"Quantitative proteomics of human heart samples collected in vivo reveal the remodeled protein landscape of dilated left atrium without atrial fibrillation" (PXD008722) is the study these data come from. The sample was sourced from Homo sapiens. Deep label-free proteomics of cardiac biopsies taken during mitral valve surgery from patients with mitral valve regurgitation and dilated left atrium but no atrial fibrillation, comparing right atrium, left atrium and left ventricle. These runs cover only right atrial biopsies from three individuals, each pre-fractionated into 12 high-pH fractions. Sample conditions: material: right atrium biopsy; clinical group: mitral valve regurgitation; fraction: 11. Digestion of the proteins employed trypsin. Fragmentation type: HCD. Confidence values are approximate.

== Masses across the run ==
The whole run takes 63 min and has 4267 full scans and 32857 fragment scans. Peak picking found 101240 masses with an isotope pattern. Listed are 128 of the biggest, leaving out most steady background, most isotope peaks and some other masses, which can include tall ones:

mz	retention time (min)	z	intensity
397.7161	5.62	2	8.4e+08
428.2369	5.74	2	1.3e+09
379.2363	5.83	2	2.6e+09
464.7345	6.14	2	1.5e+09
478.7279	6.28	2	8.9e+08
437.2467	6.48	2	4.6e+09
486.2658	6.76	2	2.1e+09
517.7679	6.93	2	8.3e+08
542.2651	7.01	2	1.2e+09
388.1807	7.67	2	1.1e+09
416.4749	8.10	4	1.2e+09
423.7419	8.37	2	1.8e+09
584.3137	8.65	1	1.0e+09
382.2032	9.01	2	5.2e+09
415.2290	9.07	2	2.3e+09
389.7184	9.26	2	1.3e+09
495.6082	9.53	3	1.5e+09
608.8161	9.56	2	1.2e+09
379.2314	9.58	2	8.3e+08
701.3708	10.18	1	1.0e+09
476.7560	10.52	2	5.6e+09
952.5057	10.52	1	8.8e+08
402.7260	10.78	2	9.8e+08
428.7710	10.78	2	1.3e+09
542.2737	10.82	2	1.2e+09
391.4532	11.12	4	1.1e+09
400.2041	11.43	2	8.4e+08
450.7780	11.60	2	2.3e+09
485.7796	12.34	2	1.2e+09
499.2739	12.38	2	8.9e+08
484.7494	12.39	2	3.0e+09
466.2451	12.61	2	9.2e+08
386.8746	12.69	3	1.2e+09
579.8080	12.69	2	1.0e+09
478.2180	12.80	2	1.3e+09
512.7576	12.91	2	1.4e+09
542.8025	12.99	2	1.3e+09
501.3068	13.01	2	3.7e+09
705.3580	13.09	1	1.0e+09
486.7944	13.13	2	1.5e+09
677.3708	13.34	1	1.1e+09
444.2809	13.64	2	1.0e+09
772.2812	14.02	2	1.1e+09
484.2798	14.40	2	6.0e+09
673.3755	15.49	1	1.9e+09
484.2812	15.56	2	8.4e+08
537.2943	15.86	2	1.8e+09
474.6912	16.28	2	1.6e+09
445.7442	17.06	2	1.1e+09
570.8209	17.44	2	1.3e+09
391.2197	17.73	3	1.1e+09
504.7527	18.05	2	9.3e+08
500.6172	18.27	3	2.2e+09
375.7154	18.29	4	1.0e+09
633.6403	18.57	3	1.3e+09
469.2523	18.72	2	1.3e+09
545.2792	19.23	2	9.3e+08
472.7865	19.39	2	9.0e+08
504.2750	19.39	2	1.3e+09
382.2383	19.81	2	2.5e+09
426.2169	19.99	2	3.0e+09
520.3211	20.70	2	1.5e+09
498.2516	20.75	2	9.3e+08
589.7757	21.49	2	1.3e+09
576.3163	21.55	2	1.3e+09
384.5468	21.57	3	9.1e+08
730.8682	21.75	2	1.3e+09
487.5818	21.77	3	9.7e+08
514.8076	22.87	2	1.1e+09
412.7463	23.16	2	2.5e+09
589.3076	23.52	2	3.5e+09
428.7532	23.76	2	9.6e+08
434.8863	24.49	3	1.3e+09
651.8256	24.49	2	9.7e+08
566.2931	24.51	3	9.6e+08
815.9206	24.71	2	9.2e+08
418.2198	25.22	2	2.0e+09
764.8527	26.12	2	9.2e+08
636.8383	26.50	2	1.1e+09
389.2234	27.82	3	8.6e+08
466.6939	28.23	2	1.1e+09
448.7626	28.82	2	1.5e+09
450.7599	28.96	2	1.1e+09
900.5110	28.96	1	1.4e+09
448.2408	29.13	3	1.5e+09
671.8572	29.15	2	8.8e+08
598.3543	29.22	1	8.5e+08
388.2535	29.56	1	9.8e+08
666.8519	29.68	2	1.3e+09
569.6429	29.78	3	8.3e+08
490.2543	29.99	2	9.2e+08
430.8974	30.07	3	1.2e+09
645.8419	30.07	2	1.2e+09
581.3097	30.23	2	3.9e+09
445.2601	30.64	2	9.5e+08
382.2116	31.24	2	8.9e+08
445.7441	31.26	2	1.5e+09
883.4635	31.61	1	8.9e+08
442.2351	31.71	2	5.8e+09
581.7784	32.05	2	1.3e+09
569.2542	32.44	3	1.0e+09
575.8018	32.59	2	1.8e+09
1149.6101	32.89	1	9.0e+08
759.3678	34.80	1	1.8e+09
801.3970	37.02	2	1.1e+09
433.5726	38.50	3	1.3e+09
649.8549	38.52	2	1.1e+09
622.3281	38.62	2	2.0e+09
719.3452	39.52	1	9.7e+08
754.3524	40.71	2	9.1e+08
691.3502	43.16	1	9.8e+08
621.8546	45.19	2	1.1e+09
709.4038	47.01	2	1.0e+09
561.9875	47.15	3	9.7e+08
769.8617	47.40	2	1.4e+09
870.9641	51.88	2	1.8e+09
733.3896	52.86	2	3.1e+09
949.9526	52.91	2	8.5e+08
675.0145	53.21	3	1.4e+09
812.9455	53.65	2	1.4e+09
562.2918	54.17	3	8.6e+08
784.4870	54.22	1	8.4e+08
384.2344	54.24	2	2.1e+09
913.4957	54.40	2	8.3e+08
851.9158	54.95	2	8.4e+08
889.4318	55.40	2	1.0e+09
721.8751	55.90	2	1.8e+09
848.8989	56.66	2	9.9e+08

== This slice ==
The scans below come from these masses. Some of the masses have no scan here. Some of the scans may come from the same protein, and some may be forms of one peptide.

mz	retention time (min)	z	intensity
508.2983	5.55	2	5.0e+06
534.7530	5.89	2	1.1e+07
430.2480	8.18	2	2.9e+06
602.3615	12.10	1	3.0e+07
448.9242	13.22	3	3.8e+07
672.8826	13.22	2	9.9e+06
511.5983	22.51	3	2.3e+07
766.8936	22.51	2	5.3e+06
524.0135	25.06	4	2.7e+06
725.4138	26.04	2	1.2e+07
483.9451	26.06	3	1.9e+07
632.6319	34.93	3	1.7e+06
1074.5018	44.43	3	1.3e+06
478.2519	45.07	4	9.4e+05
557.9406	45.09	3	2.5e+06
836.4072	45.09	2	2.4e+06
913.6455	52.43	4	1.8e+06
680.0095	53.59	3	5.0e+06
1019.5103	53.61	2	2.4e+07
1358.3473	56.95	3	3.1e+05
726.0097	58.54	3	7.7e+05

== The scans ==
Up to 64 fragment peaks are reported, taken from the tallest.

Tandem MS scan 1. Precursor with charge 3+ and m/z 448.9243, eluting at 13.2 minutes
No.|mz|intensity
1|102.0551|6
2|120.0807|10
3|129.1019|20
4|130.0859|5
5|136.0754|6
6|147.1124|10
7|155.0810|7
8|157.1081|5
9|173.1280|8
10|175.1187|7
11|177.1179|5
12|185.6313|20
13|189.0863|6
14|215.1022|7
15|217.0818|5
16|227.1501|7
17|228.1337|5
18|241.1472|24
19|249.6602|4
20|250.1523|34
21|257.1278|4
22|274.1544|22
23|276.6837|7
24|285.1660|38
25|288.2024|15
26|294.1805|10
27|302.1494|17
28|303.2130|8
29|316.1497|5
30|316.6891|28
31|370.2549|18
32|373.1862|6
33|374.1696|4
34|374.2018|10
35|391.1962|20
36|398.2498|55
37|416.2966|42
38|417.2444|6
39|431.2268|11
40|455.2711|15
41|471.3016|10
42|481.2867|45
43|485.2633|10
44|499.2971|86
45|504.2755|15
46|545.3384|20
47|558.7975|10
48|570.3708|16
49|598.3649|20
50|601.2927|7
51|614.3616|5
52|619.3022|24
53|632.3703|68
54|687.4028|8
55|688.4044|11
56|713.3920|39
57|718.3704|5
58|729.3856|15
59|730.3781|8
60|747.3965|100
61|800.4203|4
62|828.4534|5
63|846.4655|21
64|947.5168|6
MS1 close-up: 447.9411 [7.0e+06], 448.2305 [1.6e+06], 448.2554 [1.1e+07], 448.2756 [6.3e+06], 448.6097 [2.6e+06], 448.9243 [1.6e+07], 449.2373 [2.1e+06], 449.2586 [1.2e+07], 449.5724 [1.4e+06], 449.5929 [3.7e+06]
First choice: RQITVDSEIRK
Est. probability: 99%
Marked peaks: y6 = 747.40, b4 = 499.30, y5 = 632.37, b3 = 398.25, b4-H2O = 481.29, y3 = 416.30, b6 = 713.39, b2 = 285.17, b4^2 = 250.15, y5^2 = 316.69, b4-H2O^2 = 241.15, y7 = 846.47, y4 = 545.34, b5 = 598.36, y1-H2O = 129.10, a3 = 370.25, a5 = 570.37, y6-H2O = 729.39, a4 = 471.30, y1 = 147.11, y6^2 = 374.20, y2 = 303.21, internal VD = 215.10, imm E = 102.06, y8 = 947.52, internal SE-CO = 189.09, y1-NH3 = 130.09, y5-H2O = 614.36, internal SE = 217.08, y7-H2O = 828.45, internal TVD = 316.15, b7 = 800.42

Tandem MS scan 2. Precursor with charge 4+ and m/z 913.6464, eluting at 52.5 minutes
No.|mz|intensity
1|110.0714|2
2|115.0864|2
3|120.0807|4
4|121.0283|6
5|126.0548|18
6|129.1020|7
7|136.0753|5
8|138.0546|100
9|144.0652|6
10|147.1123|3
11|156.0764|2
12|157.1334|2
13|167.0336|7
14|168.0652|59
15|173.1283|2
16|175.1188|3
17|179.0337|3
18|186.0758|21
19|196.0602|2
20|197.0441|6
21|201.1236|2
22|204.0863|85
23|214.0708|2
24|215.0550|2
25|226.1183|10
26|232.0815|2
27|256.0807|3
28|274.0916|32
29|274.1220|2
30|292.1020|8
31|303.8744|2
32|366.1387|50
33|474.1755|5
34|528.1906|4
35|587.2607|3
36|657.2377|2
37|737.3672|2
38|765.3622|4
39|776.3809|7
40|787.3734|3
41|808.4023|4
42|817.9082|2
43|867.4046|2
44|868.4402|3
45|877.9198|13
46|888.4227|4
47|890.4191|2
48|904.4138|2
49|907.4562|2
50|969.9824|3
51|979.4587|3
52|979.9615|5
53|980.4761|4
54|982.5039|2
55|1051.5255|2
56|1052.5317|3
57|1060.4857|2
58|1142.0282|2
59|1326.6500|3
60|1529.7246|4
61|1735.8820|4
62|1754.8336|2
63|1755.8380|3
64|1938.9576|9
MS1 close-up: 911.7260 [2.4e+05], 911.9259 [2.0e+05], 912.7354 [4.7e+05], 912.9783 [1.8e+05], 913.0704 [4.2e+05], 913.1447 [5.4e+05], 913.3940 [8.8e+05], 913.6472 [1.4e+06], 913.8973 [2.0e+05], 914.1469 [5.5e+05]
First choice: ALPQPQN[Glycan:HexNAc4Hex5NeuAc1]VTSLLGC[Carbamidomethyl]TH at M+2
Est. probability: 90%
Marked peaks: oxonium HexNAc fragment = 138.05, oxonium HexNAc = 204.09, oxonium HexNAc-2H2O = 168.07, oxonium HexHexNAc = 366.14, oxonium NeuAc-H2O = 274.09, oxonium HexNAc-H2O = 186.08, internal PQ = 226.12, Y1 = 1938.96, oxonium NeuAc = 292.10, y14^2 = 776.38, oxonium HexNAc fragment = 144.07, y4 = 474.18, oxonium Hex2HexNAc = 528.19, y8 = 888.42, Y0 = 1735.88, Y1^2 = 969.98, y7 = 787.37, y12 = 1326.65, y5 = 587.26, Y0^2 = 868.44, imm H = 110.07, internal VT = 201.12, a2 = 157.13, oxonium HexHexNAcNeuAc = 657.24, internal VT-CO = 173.13, y1 = 156.08

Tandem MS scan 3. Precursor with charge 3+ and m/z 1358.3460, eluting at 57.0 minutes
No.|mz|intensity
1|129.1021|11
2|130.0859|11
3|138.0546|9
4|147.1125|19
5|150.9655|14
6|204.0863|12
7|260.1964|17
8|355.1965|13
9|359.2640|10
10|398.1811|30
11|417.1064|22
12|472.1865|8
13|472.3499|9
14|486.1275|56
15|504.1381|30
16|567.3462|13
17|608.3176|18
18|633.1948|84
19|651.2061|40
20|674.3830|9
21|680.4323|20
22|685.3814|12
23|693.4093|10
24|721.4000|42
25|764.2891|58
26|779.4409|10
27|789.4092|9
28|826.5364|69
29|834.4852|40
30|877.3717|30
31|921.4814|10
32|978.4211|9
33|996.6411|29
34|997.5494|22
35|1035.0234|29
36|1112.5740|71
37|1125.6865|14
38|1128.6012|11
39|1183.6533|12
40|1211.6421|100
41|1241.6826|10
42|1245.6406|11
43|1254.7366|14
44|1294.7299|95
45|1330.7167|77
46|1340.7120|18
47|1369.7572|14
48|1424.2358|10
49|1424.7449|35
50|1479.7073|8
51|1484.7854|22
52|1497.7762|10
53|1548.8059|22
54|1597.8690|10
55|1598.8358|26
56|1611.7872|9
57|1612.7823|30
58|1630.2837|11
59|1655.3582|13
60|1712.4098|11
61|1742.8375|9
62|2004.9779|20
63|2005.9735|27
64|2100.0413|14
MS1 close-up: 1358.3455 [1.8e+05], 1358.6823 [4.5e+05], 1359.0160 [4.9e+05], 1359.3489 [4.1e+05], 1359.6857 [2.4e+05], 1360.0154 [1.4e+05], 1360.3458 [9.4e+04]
First choice: C[Pyro-carbamidomethyl]SEGSFLLTTFPRPVTVEPMDQLDDEEGLPEKLVIK
Est. probability: 70%
Runners-up: something else, probability 30%
Marked peaks: b6-H2O = 633.19, y7 = 826.54, b7 = 764.29, b5-H2O = 486.13, b6 = 651.21, b5 = 504.14, b8 = 877.37, y9 = 996.64, y18^2 = 1035.02, b18 iso1 = 2005.97, y28^2 = 1598.84, b4 = 417.11, y13 = 1484.79, b18 = 2004.98, internal PEKLVI = 680.43, y1 = 147.11, y2 = 260.20, y12 = 1369.76, y11 = 1254.74, y10 = 1125.69, internal PEKLV = 567.35, internal PEK = 355.20, y29^2 = 1655.36, y12^2 = 685.38, y1-NH3 = 130.09, y1-H2O = 129.10, y25^2 = 1424.24, y3 = 359.26, y26^2 = 1497.78, y14 = 1597.87, y4 = 472.35, b9 = 978.42, b13 = 1479.71, internal PMDQ = 472.19

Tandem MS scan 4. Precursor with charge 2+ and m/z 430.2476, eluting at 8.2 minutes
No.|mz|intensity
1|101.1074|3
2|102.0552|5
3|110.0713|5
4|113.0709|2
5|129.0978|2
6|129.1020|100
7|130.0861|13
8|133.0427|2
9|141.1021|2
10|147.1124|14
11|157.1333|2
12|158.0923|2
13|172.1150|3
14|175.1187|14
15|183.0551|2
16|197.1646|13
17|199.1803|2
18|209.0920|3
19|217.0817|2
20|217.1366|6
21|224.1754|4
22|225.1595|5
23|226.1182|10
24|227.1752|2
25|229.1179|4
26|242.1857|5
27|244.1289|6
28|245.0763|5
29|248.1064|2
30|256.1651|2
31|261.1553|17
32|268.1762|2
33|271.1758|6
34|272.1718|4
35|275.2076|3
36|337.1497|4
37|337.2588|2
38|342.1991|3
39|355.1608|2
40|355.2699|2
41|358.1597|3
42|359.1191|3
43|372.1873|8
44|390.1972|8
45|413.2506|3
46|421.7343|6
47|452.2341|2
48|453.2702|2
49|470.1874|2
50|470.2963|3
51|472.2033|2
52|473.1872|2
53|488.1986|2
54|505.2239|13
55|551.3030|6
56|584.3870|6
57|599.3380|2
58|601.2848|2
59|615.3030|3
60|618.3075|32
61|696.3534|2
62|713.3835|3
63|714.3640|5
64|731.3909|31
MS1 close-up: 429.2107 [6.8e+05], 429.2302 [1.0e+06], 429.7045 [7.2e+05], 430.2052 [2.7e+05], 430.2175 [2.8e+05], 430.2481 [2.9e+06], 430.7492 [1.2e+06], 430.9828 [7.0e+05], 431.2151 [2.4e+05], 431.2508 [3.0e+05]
First choice: KLLDENK
Est. probability: 99%
Marked peaks: y1-H2O = 129.10, y5 = 618.31, y6 = 731.39, y2 = 261.16, y1 = 147.11, y1-NH3 = 130.09, y4 = 505.22, y3 = 390.20, y3-H2O = 372.19, precursor-NH3^2 = 421.73, y2-NH3 = 244.13, imm E = 102.06, b2 = 242.19, internal DE = 245.08, b2-NH3 = 225.16, y6-NH3 = 714.36, internal LD = 229.12, b2-H2O = 224.18, b4 = 470.30, a1 = 101.11, internal LDE = 358.16, internal LLD = 342.20, internal DEN = 359.12, b6 = 713.38, y4-NH3 = 488.20, internal DE-CO = 217.08, y5-NH3 = 601.28, internal LL-CO = 199.18, internal LDEN = 472.20, b4-NH3 = 453.27, b5 = 599.34, b3 = 355.27, b3-H2O = 337.26, internal LL = 227.18, b6-NH3 = 696.35

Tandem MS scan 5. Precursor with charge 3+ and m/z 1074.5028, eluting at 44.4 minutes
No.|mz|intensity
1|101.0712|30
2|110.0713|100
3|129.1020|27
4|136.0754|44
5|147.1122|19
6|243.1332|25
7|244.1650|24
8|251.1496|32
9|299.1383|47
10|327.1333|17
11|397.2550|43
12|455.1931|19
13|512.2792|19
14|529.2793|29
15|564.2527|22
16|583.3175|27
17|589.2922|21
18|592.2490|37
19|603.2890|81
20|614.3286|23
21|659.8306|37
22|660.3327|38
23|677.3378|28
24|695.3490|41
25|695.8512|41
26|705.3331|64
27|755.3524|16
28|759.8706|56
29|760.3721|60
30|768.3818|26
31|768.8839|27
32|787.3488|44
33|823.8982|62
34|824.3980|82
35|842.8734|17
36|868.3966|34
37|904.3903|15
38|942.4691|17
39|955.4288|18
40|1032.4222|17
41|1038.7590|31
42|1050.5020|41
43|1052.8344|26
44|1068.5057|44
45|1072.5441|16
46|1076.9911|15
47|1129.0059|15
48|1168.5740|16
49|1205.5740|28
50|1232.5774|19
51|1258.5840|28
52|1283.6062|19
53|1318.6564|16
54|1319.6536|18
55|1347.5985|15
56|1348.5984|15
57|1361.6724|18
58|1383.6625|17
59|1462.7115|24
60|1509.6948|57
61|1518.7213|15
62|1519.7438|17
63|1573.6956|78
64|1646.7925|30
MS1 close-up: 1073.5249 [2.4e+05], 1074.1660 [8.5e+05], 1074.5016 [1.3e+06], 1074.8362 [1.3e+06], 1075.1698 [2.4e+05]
First choice: YYQHLYSIHLAEQPEDC[Carbamidomethyl]TM[Oxidation]QLADHIK at M+2
Est. probability: 99%
Marked peaks: imm H = 110.07, b13^2 iso1 = 824.40, b9^2 = 603.29, y13 = 1573.70, b5 = 705.33, b13^2 = 823.90, b12^2 iso1 = 760.37, y13-CH4SO = 1509.69, b12^2 = 759.87, a2 = 299.14, b8 = 1068.51, y13^2 = 787.35, imm Y = 136.08, y3 = 397.26, b8-H2O = 1050.50, b11^2 iso1 = 695.85, b11^2 = 695.35, b10^2 iso1 = 660.33, b4 = 592.25, b10^2 = 659.83, b6 = 868.40, internal HL = 251.15, b13 = 1646.79, imm Q = 101.07, b9 = 1205.57, a5 = 677.34, y5 = 583.32, y1-H2O = 129.10, a4 = 564.25, y4 = 512.28, y11-CH4SO = 1283.61, y10 = 1232.58, y1 = 147.11, b3 = 455.19, b7 = 955.43, b10 iso1 = 1319.65, y14-NH3^2 = 842.87, b2 = 327.13, b10 = 1318.66, y13-CH4SO^2 = 755.35, y10-CH4SO = 1168.57, y9 = 1072.54, y11 iso1 = 1348.60, y11 = 1347.60, b12 = 1518.72

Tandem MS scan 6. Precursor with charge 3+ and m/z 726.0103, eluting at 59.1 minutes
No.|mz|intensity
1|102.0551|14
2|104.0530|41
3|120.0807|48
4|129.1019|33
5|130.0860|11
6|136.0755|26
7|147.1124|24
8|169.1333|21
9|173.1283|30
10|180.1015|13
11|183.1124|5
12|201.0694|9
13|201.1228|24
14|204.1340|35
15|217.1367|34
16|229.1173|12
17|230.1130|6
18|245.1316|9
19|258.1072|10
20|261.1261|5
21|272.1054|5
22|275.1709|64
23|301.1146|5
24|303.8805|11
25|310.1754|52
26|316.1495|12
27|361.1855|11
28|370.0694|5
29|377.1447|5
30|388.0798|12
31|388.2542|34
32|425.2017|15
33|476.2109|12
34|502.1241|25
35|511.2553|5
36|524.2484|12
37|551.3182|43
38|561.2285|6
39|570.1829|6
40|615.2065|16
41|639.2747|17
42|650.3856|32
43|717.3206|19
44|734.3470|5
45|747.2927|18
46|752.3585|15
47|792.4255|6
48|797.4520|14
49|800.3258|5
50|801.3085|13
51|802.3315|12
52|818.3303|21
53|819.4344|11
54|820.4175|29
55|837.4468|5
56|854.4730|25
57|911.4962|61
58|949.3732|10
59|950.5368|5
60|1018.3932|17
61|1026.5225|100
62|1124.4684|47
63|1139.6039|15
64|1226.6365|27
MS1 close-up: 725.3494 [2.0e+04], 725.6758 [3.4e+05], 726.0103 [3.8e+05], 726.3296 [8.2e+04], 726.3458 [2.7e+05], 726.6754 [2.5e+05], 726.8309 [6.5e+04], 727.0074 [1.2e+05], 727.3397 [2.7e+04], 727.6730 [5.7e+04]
First choice: unassigned

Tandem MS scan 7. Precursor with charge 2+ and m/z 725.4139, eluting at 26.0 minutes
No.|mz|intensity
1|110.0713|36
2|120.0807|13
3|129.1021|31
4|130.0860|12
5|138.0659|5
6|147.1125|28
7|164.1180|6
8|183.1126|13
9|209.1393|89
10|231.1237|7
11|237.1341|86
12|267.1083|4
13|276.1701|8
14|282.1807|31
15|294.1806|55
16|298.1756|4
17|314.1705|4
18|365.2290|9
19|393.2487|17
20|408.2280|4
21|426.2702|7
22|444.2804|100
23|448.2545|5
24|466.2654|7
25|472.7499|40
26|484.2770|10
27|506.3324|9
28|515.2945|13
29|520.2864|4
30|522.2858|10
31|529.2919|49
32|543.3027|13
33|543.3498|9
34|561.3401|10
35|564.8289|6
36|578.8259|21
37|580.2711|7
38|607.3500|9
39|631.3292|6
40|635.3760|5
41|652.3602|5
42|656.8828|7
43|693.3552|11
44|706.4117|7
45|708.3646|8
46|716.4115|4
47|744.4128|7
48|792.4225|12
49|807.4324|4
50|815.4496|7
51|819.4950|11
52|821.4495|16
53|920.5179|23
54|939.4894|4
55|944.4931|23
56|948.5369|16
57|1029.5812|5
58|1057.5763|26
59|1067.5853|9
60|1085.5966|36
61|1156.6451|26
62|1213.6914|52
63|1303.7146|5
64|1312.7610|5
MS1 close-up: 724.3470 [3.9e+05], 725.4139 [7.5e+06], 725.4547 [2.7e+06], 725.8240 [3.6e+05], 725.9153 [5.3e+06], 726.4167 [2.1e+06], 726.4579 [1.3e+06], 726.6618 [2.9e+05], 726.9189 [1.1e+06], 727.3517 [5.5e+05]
First choice: HVKHELAEIVFK
Est. probability: 99%
Marked peaks: a2 = 209.14, b2 = 237.13, y2 = 294.18, y10 = 1213.69, b9^2 = 529.29, b8^2 = 472.75, imm H = 110.07, y9 = 1085.60, y1-H2O = 129.10, y1 = 147.11, b10 = 1156.65, b9 = 1057.58, b8 = 944.49, b10^2 = 578.83, y3 = 393.25, y8 = 948.54, y9^2 = 543.30, imm F = 120.08, y1-NH3 = 130.09, y7 = 819.50, b4-H2O = 484.28, y10^2 = 607.35, y9-H2O = 1067.59, y4 = 506.33, b3 = 365.23, y2-H2O = 276.17, y6 = 706.41, b6 = 744.41, y11^2 = 656.88, b7 = 815.45, b5 = 631.33, b11 = 1303.71, b11^2 = 652.36, y5 = 635.38, y11 = 1312.76, a9 = 1029.58, internal ELA = 314.17, internal HE = 267.11, b9-H2O^2 = 520.29, precursor-H2O^2 = 716.41, b7^2 = 408.23

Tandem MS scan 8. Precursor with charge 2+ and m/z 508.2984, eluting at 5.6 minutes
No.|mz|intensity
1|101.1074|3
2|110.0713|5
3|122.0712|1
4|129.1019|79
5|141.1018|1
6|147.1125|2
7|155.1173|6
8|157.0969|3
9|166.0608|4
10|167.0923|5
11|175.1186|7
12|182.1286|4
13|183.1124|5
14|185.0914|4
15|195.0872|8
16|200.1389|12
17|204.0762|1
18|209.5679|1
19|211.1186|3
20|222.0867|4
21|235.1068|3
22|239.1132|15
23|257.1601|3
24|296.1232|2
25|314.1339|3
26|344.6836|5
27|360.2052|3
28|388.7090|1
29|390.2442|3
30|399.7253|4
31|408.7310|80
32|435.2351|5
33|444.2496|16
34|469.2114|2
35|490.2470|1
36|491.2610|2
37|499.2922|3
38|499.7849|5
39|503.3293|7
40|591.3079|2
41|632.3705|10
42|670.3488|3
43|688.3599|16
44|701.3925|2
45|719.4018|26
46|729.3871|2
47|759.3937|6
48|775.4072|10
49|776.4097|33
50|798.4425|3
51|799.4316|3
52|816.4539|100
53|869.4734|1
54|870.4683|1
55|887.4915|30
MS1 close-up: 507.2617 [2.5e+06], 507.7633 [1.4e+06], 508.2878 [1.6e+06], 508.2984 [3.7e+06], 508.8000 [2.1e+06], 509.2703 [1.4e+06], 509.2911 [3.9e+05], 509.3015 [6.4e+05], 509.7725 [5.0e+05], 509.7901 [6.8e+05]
First choice: KAPSEISRK
Est. probability: 99%
Marked peaks: y7 = 816.45, y7^2 = 408.73, y1-H2O = 129.10, y8 = 887.49, y6 = 719.40, y8^2 = 444.25, b2 = 200.14, y5 = 632.37, y4 = 503.33, b2-NH3 = 183.11, precursor-NH3^2 = 499.78, internal PS = 185.09, b2-H2O = 182.13, y7-H2O^2 = 399.73, y7-H2O = 798.44, internal PSEISR = 670.35, a1 = 101.11, y3 = 390.24, internal PSE = 314.13, y7-NH3 = 799.43, y6^2 = 360.21, precursor-H2O^2 = 499.29, internal PS-CO = 157.10, y6-H2O = 701.39, y1 = 147.11, internal PSE-H2O = 296.12, y8-NH3 = 870.47, b8 = 869.47

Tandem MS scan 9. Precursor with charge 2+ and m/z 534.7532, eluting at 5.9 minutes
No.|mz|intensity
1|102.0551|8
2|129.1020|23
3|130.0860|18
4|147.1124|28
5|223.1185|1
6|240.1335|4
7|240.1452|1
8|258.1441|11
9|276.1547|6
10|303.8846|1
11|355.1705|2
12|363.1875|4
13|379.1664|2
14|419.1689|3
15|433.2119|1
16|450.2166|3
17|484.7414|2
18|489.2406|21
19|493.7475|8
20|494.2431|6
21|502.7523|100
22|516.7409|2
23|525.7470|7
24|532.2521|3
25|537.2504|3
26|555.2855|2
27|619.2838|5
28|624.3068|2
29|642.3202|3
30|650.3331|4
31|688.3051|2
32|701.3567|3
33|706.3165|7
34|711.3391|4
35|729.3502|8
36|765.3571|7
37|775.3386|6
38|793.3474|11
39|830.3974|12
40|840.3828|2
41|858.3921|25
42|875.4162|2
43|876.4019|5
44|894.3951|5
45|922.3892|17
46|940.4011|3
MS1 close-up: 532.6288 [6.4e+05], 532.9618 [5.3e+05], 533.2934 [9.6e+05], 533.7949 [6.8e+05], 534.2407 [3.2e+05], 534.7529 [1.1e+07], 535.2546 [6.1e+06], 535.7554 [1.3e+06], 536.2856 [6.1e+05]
First choice: M[Oxidation]RDLSSSEK
Est. probability: 99%
Marked peaks: precursor-CH4SO^2 = 502.75, y1 = 147.11, b8-CH4SO = 858.39, y1-H2O = 129.10, y1-NH3 = 130.09, b8 = 922.39, b7 = 793.35, y2-H2O = 258.14, imm E = 102.06, b7-CH4SO = 729.35, y7 = 765.36, precursor-H2O^2 = 525.75, b6 = 706.32, b7-H2O = 775.34, y2 = 276.15, a8 = 894.40, b5 = 619.28, y3 = 363.19, y6 = 650.33, y5 = 537.25, y4 = 450.22, b3 = 419.17, b6-CH4SO = 642.32, b4 = 532.25, b6-H2O = 688.31, b5-CH4SO = 555.29, b3-CH4SO = 355.17, b2-CH4SO = 240.15

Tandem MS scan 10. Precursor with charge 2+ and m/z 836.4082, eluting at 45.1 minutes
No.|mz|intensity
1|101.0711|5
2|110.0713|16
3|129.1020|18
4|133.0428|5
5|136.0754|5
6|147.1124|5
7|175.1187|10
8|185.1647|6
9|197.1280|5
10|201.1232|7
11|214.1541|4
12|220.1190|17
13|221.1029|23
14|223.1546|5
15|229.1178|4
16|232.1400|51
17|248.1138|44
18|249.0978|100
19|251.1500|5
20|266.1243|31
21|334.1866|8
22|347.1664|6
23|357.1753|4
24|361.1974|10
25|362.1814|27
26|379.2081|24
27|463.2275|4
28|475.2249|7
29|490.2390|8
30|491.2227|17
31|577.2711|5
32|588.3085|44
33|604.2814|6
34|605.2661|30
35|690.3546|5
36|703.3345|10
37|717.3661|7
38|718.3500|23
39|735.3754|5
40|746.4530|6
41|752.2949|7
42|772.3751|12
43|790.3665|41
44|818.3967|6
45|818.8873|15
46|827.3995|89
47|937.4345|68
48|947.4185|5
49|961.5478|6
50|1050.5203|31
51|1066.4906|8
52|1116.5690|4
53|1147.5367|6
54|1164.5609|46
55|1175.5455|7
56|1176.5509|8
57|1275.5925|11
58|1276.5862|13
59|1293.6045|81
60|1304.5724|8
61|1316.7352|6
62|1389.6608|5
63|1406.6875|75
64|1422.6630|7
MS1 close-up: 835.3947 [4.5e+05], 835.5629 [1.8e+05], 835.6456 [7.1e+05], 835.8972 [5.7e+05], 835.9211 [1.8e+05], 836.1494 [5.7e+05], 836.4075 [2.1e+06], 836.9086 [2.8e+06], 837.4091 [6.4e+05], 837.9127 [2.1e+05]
First choice: QHIENLFSDLQDGR
Est. probability: 99%
Marked peaks: b2-NH3 = 249.10, precursor-H2O^2 = 827.40, y11 = 1293.60, y12 = 1406.69, y8 = 937.43, y2 = 232.14, y10 = 1164.56, y5 = 588.31, b2-H2O = 248.11, y7 = 790.37, y9 = 1050.52, b2 = 266.12, b5-NH3 = 605.27, b3-NH3 = 362.18, b3 = 379.21, b6-NH3 = 718.35, b4-NH3 = 491.22, imm H = 110.07, y11-NH3 = 1276.59, y13^2 = 772.38, y11-H2O = 1275.59, b3-H2O = 361.20, y6 = 703.33, y1 = 175.12, b4-H2O = 490.24, b9-H2O = 1066.49, b12-H2O = 1422.66, y4 = 475.22, b6-H2O = 717.37, internal DL-CO = 201.12, b5-H2O = 604.28, y3 = 347.17, y10-NH3 = 1147.54, internal HI = 251.15, a1 = 101.07, b6 = 735.38, y12-NH3 = 1389.66, internal HI-CO = 223.15, internal DL = 229.12, internal IEN = 357.18

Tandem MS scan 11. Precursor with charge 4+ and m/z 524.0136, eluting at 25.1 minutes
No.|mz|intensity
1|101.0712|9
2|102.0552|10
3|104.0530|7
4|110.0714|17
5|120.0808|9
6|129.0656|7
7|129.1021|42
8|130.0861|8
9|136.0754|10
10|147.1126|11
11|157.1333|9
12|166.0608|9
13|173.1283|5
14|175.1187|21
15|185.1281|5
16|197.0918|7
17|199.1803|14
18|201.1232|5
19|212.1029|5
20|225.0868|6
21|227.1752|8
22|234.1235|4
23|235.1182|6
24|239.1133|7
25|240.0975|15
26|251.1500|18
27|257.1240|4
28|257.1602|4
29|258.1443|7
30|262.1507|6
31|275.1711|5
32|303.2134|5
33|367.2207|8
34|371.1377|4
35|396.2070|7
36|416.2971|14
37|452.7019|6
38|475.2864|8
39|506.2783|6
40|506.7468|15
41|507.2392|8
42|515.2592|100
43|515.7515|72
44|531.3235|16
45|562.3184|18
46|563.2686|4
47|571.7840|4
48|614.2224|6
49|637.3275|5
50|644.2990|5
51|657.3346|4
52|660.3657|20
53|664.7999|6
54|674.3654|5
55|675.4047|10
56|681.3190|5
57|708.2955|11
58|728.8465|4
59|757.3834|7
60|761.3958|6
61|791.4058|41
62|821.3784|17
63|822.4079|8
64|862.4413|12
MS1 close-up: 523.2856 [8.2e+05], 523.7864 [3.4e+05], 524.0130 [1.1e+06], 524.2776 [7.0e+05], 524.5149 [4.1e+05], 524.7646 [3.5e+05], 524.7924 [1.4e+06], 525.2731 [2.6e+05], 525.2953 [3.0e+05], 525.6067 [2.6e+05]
First choice: IHTTGFKDQNEM[Oxidation]LSSLQK
Est. probability: 90%
Marked peaks: y1-H2O = 129.10, y5 = 562.32, b2 = 251.15, imm H = 110.07, y1 = 147.11, y6 = 675.40, imm E = 102.06, imm F = 120.08, imm Q = 101.07, y4 = 475.29, y1-NH3 = 130.09, y2-NH3 = 258.14, imm M = 104.05, y2 = 275.17, b10^2 = 571.78, y2-H2O = 257.16, b10-NH3^2 = 563.27, b6 = 657.33

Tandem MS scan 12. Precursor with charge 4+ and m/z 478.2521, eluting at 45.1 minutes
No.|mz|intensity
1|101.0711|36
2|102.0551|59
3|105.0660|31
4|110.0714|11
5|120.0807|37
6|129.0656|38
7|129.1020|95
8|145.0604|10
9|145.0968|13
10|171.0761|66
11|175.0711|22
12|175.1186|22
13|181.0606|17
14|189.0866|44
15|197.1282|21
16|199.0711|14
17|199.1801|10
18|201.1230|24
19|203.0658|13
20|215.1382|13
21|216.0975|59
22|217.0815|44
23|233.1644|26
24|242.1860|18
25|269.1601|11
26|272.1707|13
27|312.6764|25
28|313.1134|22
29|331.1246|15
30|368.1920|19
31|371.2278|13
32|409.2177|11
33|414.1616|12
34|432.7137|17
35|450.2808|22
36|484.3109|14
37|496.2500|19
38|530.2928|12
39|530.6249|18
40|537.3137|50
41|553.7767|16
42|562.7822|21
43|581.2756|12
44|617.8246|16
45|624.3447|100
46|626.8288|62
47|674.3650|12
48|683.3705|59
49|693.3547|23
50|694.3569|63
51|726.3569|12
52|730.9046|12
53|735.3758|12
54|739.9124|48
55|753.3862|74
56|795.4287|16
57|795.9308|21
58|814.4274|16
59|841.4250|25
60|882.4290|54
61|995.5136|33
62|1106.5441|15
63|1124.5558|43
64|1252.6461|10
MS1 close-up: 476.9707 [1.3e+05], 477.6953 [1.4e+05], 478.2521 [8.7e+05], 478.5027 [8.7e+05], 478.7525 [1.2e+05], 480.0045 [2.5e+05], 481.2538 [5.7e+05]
First choice: TDSQILKELEESSFRK
Est. probability: 99%
Marked peaks: y5 = 624.34, y1-H2O = 129.10, y6 = 753.39, y10^2 = 626.83, imm E = 102.06, internal SQ = 216.10, y11^2 = 683.37, y7 = 882.43, y4 = 537.31, y12^2 = 739.91, a2 = 189.09, b2 = 217.08, y9 = 1124.56, imm F = 120.08, imm Q = 101.07, y8 = 995.51, y5^2 = 312.68, internal DSQ-H2O = 313.11, y3 = 450.28, internal SS = 175.07, y13-NH3^2 iso1 = 795.93, y9^2 = 562.78, y6-H2O^2 = 368.19, internal LK = 242.19, y7-H2O^2 = 432.71, y9-H2O^2 = 553.78, y10-H2O^2 = 617.82, y13-NH3^2 = 795.43, y9-H2O = 1106.54, internal DSQ = 331.12, internal ILKE = 484.31, b2-H2O = 199.07, internal DS = 203.07, internal LKE = 371.23, y6-H2O = 735.38, y11-H2O^2 = 674.37, y12-H2O^2 = 730.90, b4-H2O = 414.16, y4^2 = 269.16, y10 = 1252.65

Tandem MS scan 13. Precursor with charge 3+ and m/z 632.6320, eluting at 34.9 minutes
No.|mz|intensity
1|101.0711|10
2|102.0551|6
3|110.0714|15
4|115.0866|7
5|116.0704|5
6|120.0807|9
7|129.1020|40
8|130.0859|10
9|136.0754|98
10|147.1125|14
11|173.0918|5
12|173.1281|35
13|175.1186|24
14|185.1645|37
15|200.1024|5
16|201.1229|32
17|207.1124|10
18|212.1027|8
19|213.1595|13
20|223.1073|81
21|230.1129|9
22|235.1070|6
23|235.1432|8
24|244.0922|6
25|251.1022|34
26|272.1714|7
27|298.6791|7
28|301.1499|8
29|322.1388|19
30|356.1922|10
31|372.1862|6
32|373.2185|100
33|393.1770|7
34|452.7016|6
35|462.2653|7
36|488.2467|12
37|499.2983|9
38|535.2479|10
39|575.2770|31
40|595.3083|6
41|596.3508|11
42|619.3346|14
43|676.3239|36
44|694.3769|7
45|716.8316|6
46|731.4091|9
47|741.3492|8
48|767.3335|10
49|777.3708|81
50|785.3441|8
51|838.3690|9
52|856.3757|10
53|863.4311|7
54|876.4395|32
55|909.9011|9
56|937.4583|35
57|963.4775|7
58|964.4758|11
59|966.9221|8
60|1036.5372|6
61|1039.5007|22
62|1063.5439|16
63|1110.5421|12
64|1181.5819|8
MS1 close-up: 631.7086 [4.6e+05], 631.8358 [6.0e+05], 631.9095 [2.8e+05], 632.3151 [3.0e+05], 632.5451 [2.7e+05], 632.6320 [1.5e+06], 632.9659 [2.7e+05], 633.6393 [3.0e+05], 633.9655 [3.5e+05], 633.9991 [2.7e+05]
First choice: SYAYTQAAYVTTSDPTR at M+1
Est. probability: 99%
Marked peaks: y3 = 373.22, imm Y = 136.08, y7 = 777.37, a2 = 223.11, y6 = 676.32, internal VT-CO = 173.13, b2 = 251.10, internal VT = 201.12, y8 = 876.44, y5 = 575.28, y1 = 175.12, y9 = 1039.50, b3 = 322.14, y4 = 488.25, y10 = 1110.54, b7-H2O = 767.33, internal YA-CO = 207.11, b8 = 856.38, imm Q = 101.07, y3-NH3 = 356.19, b8-H2O = 838.37, internal TQ = 230.11, internal TQA = 301.15, b7 = 785.34, internal TQ-H2O = 212.10, y11 = 1181.58, internal YTQ = 393.18, internal YA = 235.11, internal TQAA = 372.19, internal QA = 200.10

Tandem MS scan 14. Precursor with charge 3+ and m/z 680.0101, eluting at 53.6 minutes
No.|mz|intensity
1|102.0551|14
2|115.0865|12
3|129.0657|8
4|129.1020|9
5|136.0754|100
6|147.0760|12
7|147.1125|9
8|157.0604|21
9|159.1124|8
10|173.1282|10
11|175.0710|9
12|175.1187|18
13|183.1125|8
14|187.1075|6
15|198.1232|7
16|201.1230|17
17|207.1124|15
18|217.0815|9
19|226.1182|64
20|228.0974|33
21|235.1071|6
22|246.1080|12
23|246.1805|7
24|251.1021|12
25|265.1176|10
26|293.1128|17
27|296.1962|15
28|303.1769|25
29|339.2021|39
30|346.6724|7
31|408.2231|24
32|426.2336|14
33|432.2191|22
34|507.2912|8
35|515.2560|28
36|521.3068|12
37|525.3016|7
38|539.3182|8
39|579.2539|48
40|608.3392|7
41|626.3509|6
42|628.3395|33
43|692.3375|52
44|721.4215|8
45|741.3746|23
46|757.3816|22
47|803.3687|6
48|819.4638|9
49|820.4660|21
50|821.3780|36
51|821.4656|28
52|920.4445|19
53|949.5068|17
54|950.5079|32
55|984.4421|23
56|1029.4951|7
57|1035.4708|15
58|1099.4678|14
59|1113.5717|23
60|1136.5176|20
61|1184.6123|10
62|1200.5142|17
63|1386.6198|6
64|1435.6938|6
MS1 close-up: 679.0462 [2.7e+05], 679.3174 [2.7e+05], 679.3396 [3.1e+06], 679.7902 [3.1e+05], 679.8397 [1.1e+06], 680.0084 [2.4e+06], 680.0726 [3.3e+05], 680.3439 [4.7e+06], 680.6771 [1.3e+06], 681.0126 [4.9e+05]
First choice: LSIPQLSVTDYEIM[Oxidation]EQR
Est. probability: 99%
Marked peaks: imm Y = 136.08, internal PQ = 226.12, y5 = 692.34, y4 = 579.25, internal IPQ = 339.20, y6 = 821.38, y5-CH4SO = 628.34, y4-CH4SO = 515.26, y2 = 303.18, y7 = 984.44, y6-CH4SO = 757.38, y3 = 432.22, y9-CH4SO = 1136.52, y7-CH4SO = 920.44, y1 = 175.12, b2 = 201.12, internal YE = 293.11, y9 = 1200.51, y8-CH4SO = 1035.47, b3-H2O = 296.20, y8 = 1099.47, internal SIPQ = 426.23, imm E = 102.06, b5-H2O = 521.31, internal YE-CO = 265.12, a2 = 173.13, internal TD = 217.08, internal SV-CO = 159.11, b7-H2O = 721.42, b5 = 539.32, b2-H2O = 183.11, internal PQ-CO = 198.12, y5^2 = 346.67, internal PQLSV = 525.30, y6-H2O = 803.37, y11 = 1386.62, y12-CH4SO = 1435.69, internal SV = 187.11, internal PQLSVT = 626.35

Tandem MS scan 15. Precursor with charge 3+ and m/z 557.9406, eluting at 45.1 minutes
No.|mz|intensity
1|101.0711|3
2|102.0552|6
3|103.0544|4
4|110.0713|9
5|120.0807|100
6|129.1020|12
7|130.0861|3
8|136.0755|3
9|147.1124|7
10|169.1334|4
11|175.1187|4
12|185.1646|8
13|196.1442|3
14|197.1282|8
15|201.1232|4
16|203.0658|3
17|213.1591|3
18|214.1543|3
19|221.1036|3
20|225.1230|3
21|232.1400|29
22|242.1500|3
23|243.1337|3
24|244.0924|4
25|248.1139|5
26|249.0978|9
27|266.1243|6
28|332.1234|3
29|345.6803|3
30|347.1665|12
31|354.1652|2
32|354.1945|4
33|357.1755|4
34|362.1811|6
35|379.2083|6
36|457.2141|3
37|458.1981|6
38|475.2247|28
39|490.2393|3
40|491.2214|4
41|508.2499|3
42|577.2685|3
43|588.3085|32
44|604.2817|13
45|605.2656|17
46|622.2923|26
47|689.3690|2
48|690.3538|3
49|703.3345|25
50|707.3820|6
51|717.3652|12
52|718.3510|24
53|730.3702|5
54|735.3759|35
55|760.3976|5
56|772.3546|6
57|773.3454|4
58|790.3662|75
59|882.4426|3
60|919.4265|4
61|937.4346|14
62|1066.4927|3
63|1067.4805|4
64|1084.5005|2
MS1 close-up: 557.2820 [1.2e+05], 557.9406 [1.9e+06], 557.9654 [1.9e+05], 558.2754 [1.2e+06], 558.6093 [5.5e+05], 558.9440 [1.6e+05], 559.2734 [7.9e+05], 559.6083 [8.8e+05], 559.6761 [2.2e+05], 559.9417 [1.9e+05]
Same neutral mass as scan 10, in a different charge state and at about the same time. Recurring here: that scan's y1, y2, y3, y4, y5, y6, y7 and y8.
First choice: QHIENLFSDLQDGR
Est. probability: 99%
Marked peaks: imm F = 120.08, y7 = 790.37, b6 = 735.38, y5 = 588.31, y2 = 232.14, y4 = 475.22, b5 = 622.29, y6 = 703.33, b6-NH3 = 718.35, b5-NH3 = 605.27, y8 = 937.43, b5-H2O = 604.28, y3 = 347.17, b6-H2O = 717.37, imm H = 110.07, b2-NH3 = 249.10, b3 = 379.21, b2 = 266.12, y4-NH3 = 458.20, b3-NH3 = 362.18, y7-H2O = 772.35, a6 = 707.38, imm E = 102.06, b2-H2O = 248.11, y1 = 175.12, internal IEN = 357.18, y8-H2O = 919.43, y7-NH3 = 773.35, internal EN = 244.09, b4-NH3 = 491.22, b9-NH3 = 1067.48, b4 = 508.25, a1 = 101.07, internal LQ-CO = 214.15, b7 = 882.44, b9-H2O = 1066.49, internal IE-H2O = 225.12, y4-H2O = 457.21, internal LQ = 242.15, b4-H2O = 490.24, internal SD = 203.07, internal IE = 243.13, b9 = 1084.50

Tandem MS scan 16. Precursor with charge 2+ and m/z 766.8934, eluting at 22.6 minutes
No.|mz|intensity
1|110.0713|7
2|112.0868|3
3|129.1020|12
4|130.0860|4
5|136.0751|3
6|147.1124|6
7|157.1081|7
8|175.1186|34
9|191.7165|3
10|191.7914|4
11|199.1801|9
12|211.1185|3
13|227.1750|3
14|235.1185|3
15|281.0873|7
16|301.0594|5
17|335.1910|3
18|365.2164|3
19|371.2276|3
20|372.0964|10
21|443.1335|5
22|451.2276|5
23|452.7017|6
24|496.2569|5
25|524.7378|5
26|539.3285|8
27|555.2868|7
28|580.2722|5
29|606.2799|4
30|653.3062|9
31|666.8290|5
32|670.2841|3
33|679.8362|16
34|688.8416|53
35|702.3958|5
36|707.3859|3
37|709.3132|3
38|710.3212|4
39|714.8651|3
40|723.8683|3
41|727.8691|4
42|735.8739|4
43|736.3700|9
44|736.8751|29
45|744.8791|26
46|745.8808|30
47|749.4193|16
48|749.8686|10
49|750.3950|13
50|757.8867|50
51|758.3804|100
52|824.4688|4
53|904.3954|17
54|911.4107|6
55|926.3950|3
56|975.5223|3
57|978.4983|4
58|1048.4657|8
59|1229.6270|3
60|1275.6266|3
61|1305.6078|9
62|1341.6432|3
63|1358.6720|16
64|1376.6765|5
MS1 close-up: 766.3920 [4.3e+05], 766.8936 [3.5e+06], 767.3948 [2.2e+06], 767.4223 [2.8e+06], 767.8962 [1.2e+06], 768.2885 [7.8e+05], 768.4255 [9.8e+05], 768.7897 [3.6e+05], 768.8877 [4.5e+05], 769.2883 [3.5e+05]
First choice: RTPAEIREEFER
Est. probability: 99%
Marked peaks: precursor-NH3^2 = 758.38, y11^2 = 688.84, precursor-H2O^2 = 757.89, y1 = 175.12, b11^2 = 679.84, b11 = 1358.67, y1-H2O = 157.11, b5 = 555.29, y3 = 451.23, y4 = 580.27, y11 = 1376.68, y7 = 978.50, b7 = 824.47, b11-NH3 = 1341.64, y10 = 1275.63, b10 = 1229.63, imm R-NH3 = 112.09, y5 = 709.31

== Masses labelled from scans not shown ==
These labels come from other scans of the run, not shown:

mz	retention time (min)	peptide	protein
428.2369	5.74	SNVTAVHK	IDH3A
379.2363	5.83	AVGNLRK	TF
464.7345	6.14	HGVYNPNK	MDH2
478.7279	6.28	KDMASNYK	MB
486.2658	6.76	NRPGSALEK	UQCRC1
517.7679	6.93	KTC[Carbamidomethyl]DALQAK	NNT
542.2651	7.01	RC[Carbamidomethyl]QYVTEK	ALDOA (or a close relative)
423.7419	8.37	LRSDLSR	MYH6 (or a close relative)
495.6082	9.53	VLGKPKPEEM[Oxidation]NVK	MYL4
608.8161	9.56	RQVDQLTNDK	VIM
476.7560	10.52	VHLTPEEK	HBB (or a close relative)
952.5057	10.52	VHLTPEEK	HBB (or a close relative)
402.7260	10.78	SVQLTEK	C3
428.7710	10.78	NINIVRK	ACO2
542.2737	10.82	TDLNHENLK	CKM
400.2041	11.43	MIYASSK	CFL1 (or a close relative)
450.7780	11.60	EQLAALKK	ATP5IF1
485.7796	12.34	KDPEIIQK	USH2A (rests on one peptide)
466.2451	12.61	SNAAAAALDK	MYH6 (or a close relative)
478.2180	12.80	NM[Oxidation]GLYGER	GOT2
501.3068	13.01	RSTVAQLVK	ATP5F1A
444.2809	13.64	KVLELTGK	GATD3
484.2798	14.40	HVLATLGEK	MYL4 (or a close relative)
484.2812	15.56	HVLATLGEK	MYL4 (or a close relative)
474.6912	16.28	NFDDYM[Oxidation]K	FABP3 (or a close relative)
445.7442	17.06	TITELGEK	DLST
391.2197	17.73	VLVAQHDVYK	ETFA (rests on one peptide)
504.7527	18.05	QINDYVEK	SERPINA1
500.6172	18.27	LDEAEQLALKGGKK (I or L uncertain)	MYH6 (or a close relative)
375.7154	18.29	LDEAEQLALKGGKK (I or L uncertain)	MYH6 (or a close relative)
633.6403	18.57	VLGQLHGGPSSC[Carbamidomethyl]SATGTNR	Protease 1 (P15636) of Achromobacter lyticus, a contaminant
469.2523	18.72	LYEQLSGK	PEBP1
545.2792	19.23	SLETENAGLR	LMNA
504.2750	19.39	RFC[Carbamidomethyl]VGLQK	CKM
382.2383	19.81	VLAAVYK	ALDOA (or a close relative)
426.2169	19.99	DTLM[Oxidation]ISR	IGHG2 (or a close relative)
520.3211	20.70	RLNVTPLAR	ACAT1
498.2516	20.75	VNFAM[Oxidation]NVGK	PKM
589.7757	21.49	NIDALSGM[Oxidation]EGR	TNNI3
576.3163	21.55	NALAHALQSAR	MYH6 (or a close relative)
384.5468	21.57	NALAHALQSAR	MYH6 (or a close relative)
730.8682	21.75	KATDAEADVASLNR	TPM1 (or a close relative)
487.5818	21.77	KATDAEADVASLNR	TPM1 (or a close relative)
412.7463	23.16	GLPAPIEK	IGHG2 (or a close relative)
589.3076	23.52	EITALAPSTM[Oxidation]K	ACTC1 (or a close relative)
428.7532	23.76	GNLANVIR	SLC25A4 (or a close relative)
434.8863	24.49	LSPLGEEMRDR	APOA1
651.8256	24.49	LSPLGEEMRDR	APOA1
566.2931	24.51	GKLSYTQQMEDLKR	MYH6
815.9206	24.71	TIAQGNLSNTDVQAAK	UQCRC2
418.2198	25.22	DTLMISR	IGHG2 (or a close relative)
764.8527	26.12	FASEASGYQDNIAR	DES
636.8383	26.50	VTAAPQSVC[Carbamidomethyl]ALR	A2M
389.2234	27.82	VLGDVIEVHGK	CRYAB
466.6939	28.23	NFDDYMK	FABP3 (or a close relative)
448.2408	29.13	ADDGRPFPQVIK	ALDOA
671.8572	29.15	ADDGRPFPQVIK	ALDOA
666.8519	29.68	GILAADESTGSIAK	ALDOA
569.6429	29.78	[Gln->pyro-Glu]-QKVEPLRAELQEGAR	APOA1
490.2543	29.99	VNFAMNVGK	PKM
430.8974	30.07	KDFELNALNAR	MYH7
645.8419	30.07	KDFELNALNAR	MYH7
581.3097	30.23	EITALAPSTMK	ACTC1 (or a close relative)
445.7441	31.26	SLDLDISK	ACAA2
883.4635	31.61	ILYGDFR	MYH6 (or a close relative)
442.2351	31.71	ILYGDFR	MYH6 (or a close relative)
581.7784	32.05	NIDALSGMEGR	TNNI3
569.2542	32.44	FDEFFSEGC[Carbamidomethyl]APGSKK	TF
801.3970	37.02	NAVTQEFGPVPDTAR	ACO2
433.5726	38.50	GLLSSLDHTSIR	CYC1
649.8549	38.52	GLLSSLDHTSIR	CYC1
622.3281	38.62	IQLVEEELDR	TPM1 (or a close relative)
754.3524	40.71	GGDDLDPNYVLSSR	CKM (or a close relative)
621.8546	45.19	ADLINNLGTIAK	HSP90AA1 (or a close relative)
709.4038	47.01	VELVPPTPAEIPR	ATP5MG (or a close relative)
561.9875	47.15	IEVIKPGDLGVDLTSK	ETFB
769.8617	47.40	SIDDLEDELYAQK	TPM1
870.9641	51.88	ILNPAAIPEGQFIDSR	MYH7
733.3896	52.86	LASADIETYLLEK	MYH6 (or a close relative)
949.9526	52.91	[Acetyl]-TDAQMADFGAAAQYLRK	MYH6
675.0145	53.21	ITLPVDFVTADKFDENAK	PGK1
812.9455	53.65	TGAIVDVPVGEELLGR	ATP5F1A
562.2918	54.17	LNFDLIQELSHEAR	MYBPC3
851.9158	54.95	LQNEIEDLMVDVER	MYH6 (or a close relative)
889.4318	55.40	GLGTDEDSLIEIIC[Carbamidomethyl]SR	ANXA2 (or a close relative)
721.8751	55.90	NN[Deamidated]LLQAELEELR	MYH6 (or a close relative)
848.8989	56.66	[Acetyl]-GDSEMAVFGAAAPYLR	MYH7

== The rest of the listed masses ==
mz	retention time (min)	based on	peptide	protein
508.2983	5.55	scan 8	KAPSEISRK	DMD
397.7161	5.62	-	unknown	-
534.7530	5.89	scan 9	M[Oxidation]RDLSSSEK	DCTN1
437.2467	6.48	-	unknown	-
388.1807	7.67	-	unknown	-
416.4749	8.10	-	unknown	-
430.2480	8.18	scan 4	KLLDENK	MAP3K7
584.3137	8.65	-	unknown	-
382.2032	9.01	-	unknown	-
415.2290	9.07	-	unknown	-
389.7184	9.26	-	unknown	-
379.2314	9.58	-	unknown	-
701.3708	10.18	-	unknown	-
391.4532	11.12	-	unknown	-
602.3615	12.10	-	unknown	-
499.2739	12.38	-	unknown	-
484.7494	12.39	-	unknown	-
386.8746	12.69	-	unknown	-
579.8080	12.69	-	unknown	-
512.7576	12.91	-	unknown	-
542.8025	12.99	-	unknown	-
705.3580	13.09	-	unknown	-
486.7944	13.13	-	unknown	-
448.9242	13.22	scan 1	RQITVDSEIRK	DMD
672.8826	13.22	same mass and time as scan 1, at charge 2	RQITVDSEIRK	DMD
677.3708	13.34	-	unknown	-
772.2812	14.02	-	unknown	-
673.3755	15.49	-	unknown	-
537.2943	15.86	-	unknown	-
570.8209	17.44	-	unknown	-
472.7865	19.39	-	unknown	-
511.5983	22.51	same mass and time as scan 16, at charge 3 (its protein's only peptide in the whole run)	RTPAEIREEFER	DNAJC11 (rests on one peptide)
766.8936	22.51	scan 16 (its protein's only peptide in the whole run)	RTPAEIREEFER	DNAJC11 (rests on one peptide)
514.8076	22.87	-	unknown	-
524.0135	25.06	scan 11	IHTTGFKDQNEM[Oxidation]LSSLQK	DMD
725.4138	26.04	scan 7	HVKHELAEIVFK	MRPS17
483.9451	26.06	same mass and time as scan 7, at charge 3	HVKHELAEIVFK	MRPS17
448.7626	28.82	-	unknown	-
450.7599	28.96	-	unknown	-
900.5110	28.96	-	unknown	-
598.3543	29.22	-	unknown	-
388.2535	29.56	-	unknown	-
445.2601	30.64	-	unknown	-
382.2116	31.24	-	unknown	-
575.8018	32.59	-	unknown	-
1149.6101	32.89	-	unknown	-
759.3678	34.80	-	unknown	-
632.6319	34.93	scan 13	SYAYTQAAYVTTSDPTR at M+1	DMD
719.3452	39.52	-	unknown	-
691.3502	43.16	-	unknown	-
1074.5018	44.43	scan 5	YYQHLYSIHLAEQPEDC[Carbamidomethyl]TM[Oxidation]QLADHIK at M+2	DCTN1
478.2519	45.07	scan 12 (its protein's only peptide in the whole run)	TDSQILKELEESSFRK	INSR (rests on one peptide)
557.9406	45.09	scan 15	QHIENLFSDLQDGR	DMD
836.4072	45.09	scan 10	QHIENLFSDLQDGR	DMD
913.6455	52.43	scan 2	ALPQPQN[Glycan:HexNAc4Hex5NeuAc1]VTSLLGC[Carbamidomethyl]TH at M+2	HPX
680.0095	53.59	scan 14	LSIPQLSVTDYEIM[Oxidation]EQR	DMD
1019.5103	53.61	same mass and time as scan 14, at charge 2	LSIPQLSVTDYEIM[Oxidation]EQR	DMD
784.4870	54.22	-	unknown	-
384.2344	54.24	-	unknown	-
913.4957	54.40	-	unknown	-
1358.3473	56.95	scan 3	C[Pyro-carbamidomethyl]SEGSFLLTTFPRPVTVEPMDQLDDEEGLPEKLVIK (uncertain)	NONO, if the peptide is right
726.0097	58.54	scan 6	unknown	-

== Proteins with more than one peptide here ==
- Scans 1, 8, 10, 11, 13, 14 and 15: 6 peptides of Dystrophin (DMD, P11532). These scans cover residues 35-48, 298-314, 585-602, 712-722, 962-978 and 1009-1017 of its 3685 residues.
- Scans 5 and 9: 2 peptides of Dynactin subunit 1 (DCTN1, Q14203). These scans cover residues 377-385 and 726-751 of its 1278 residues.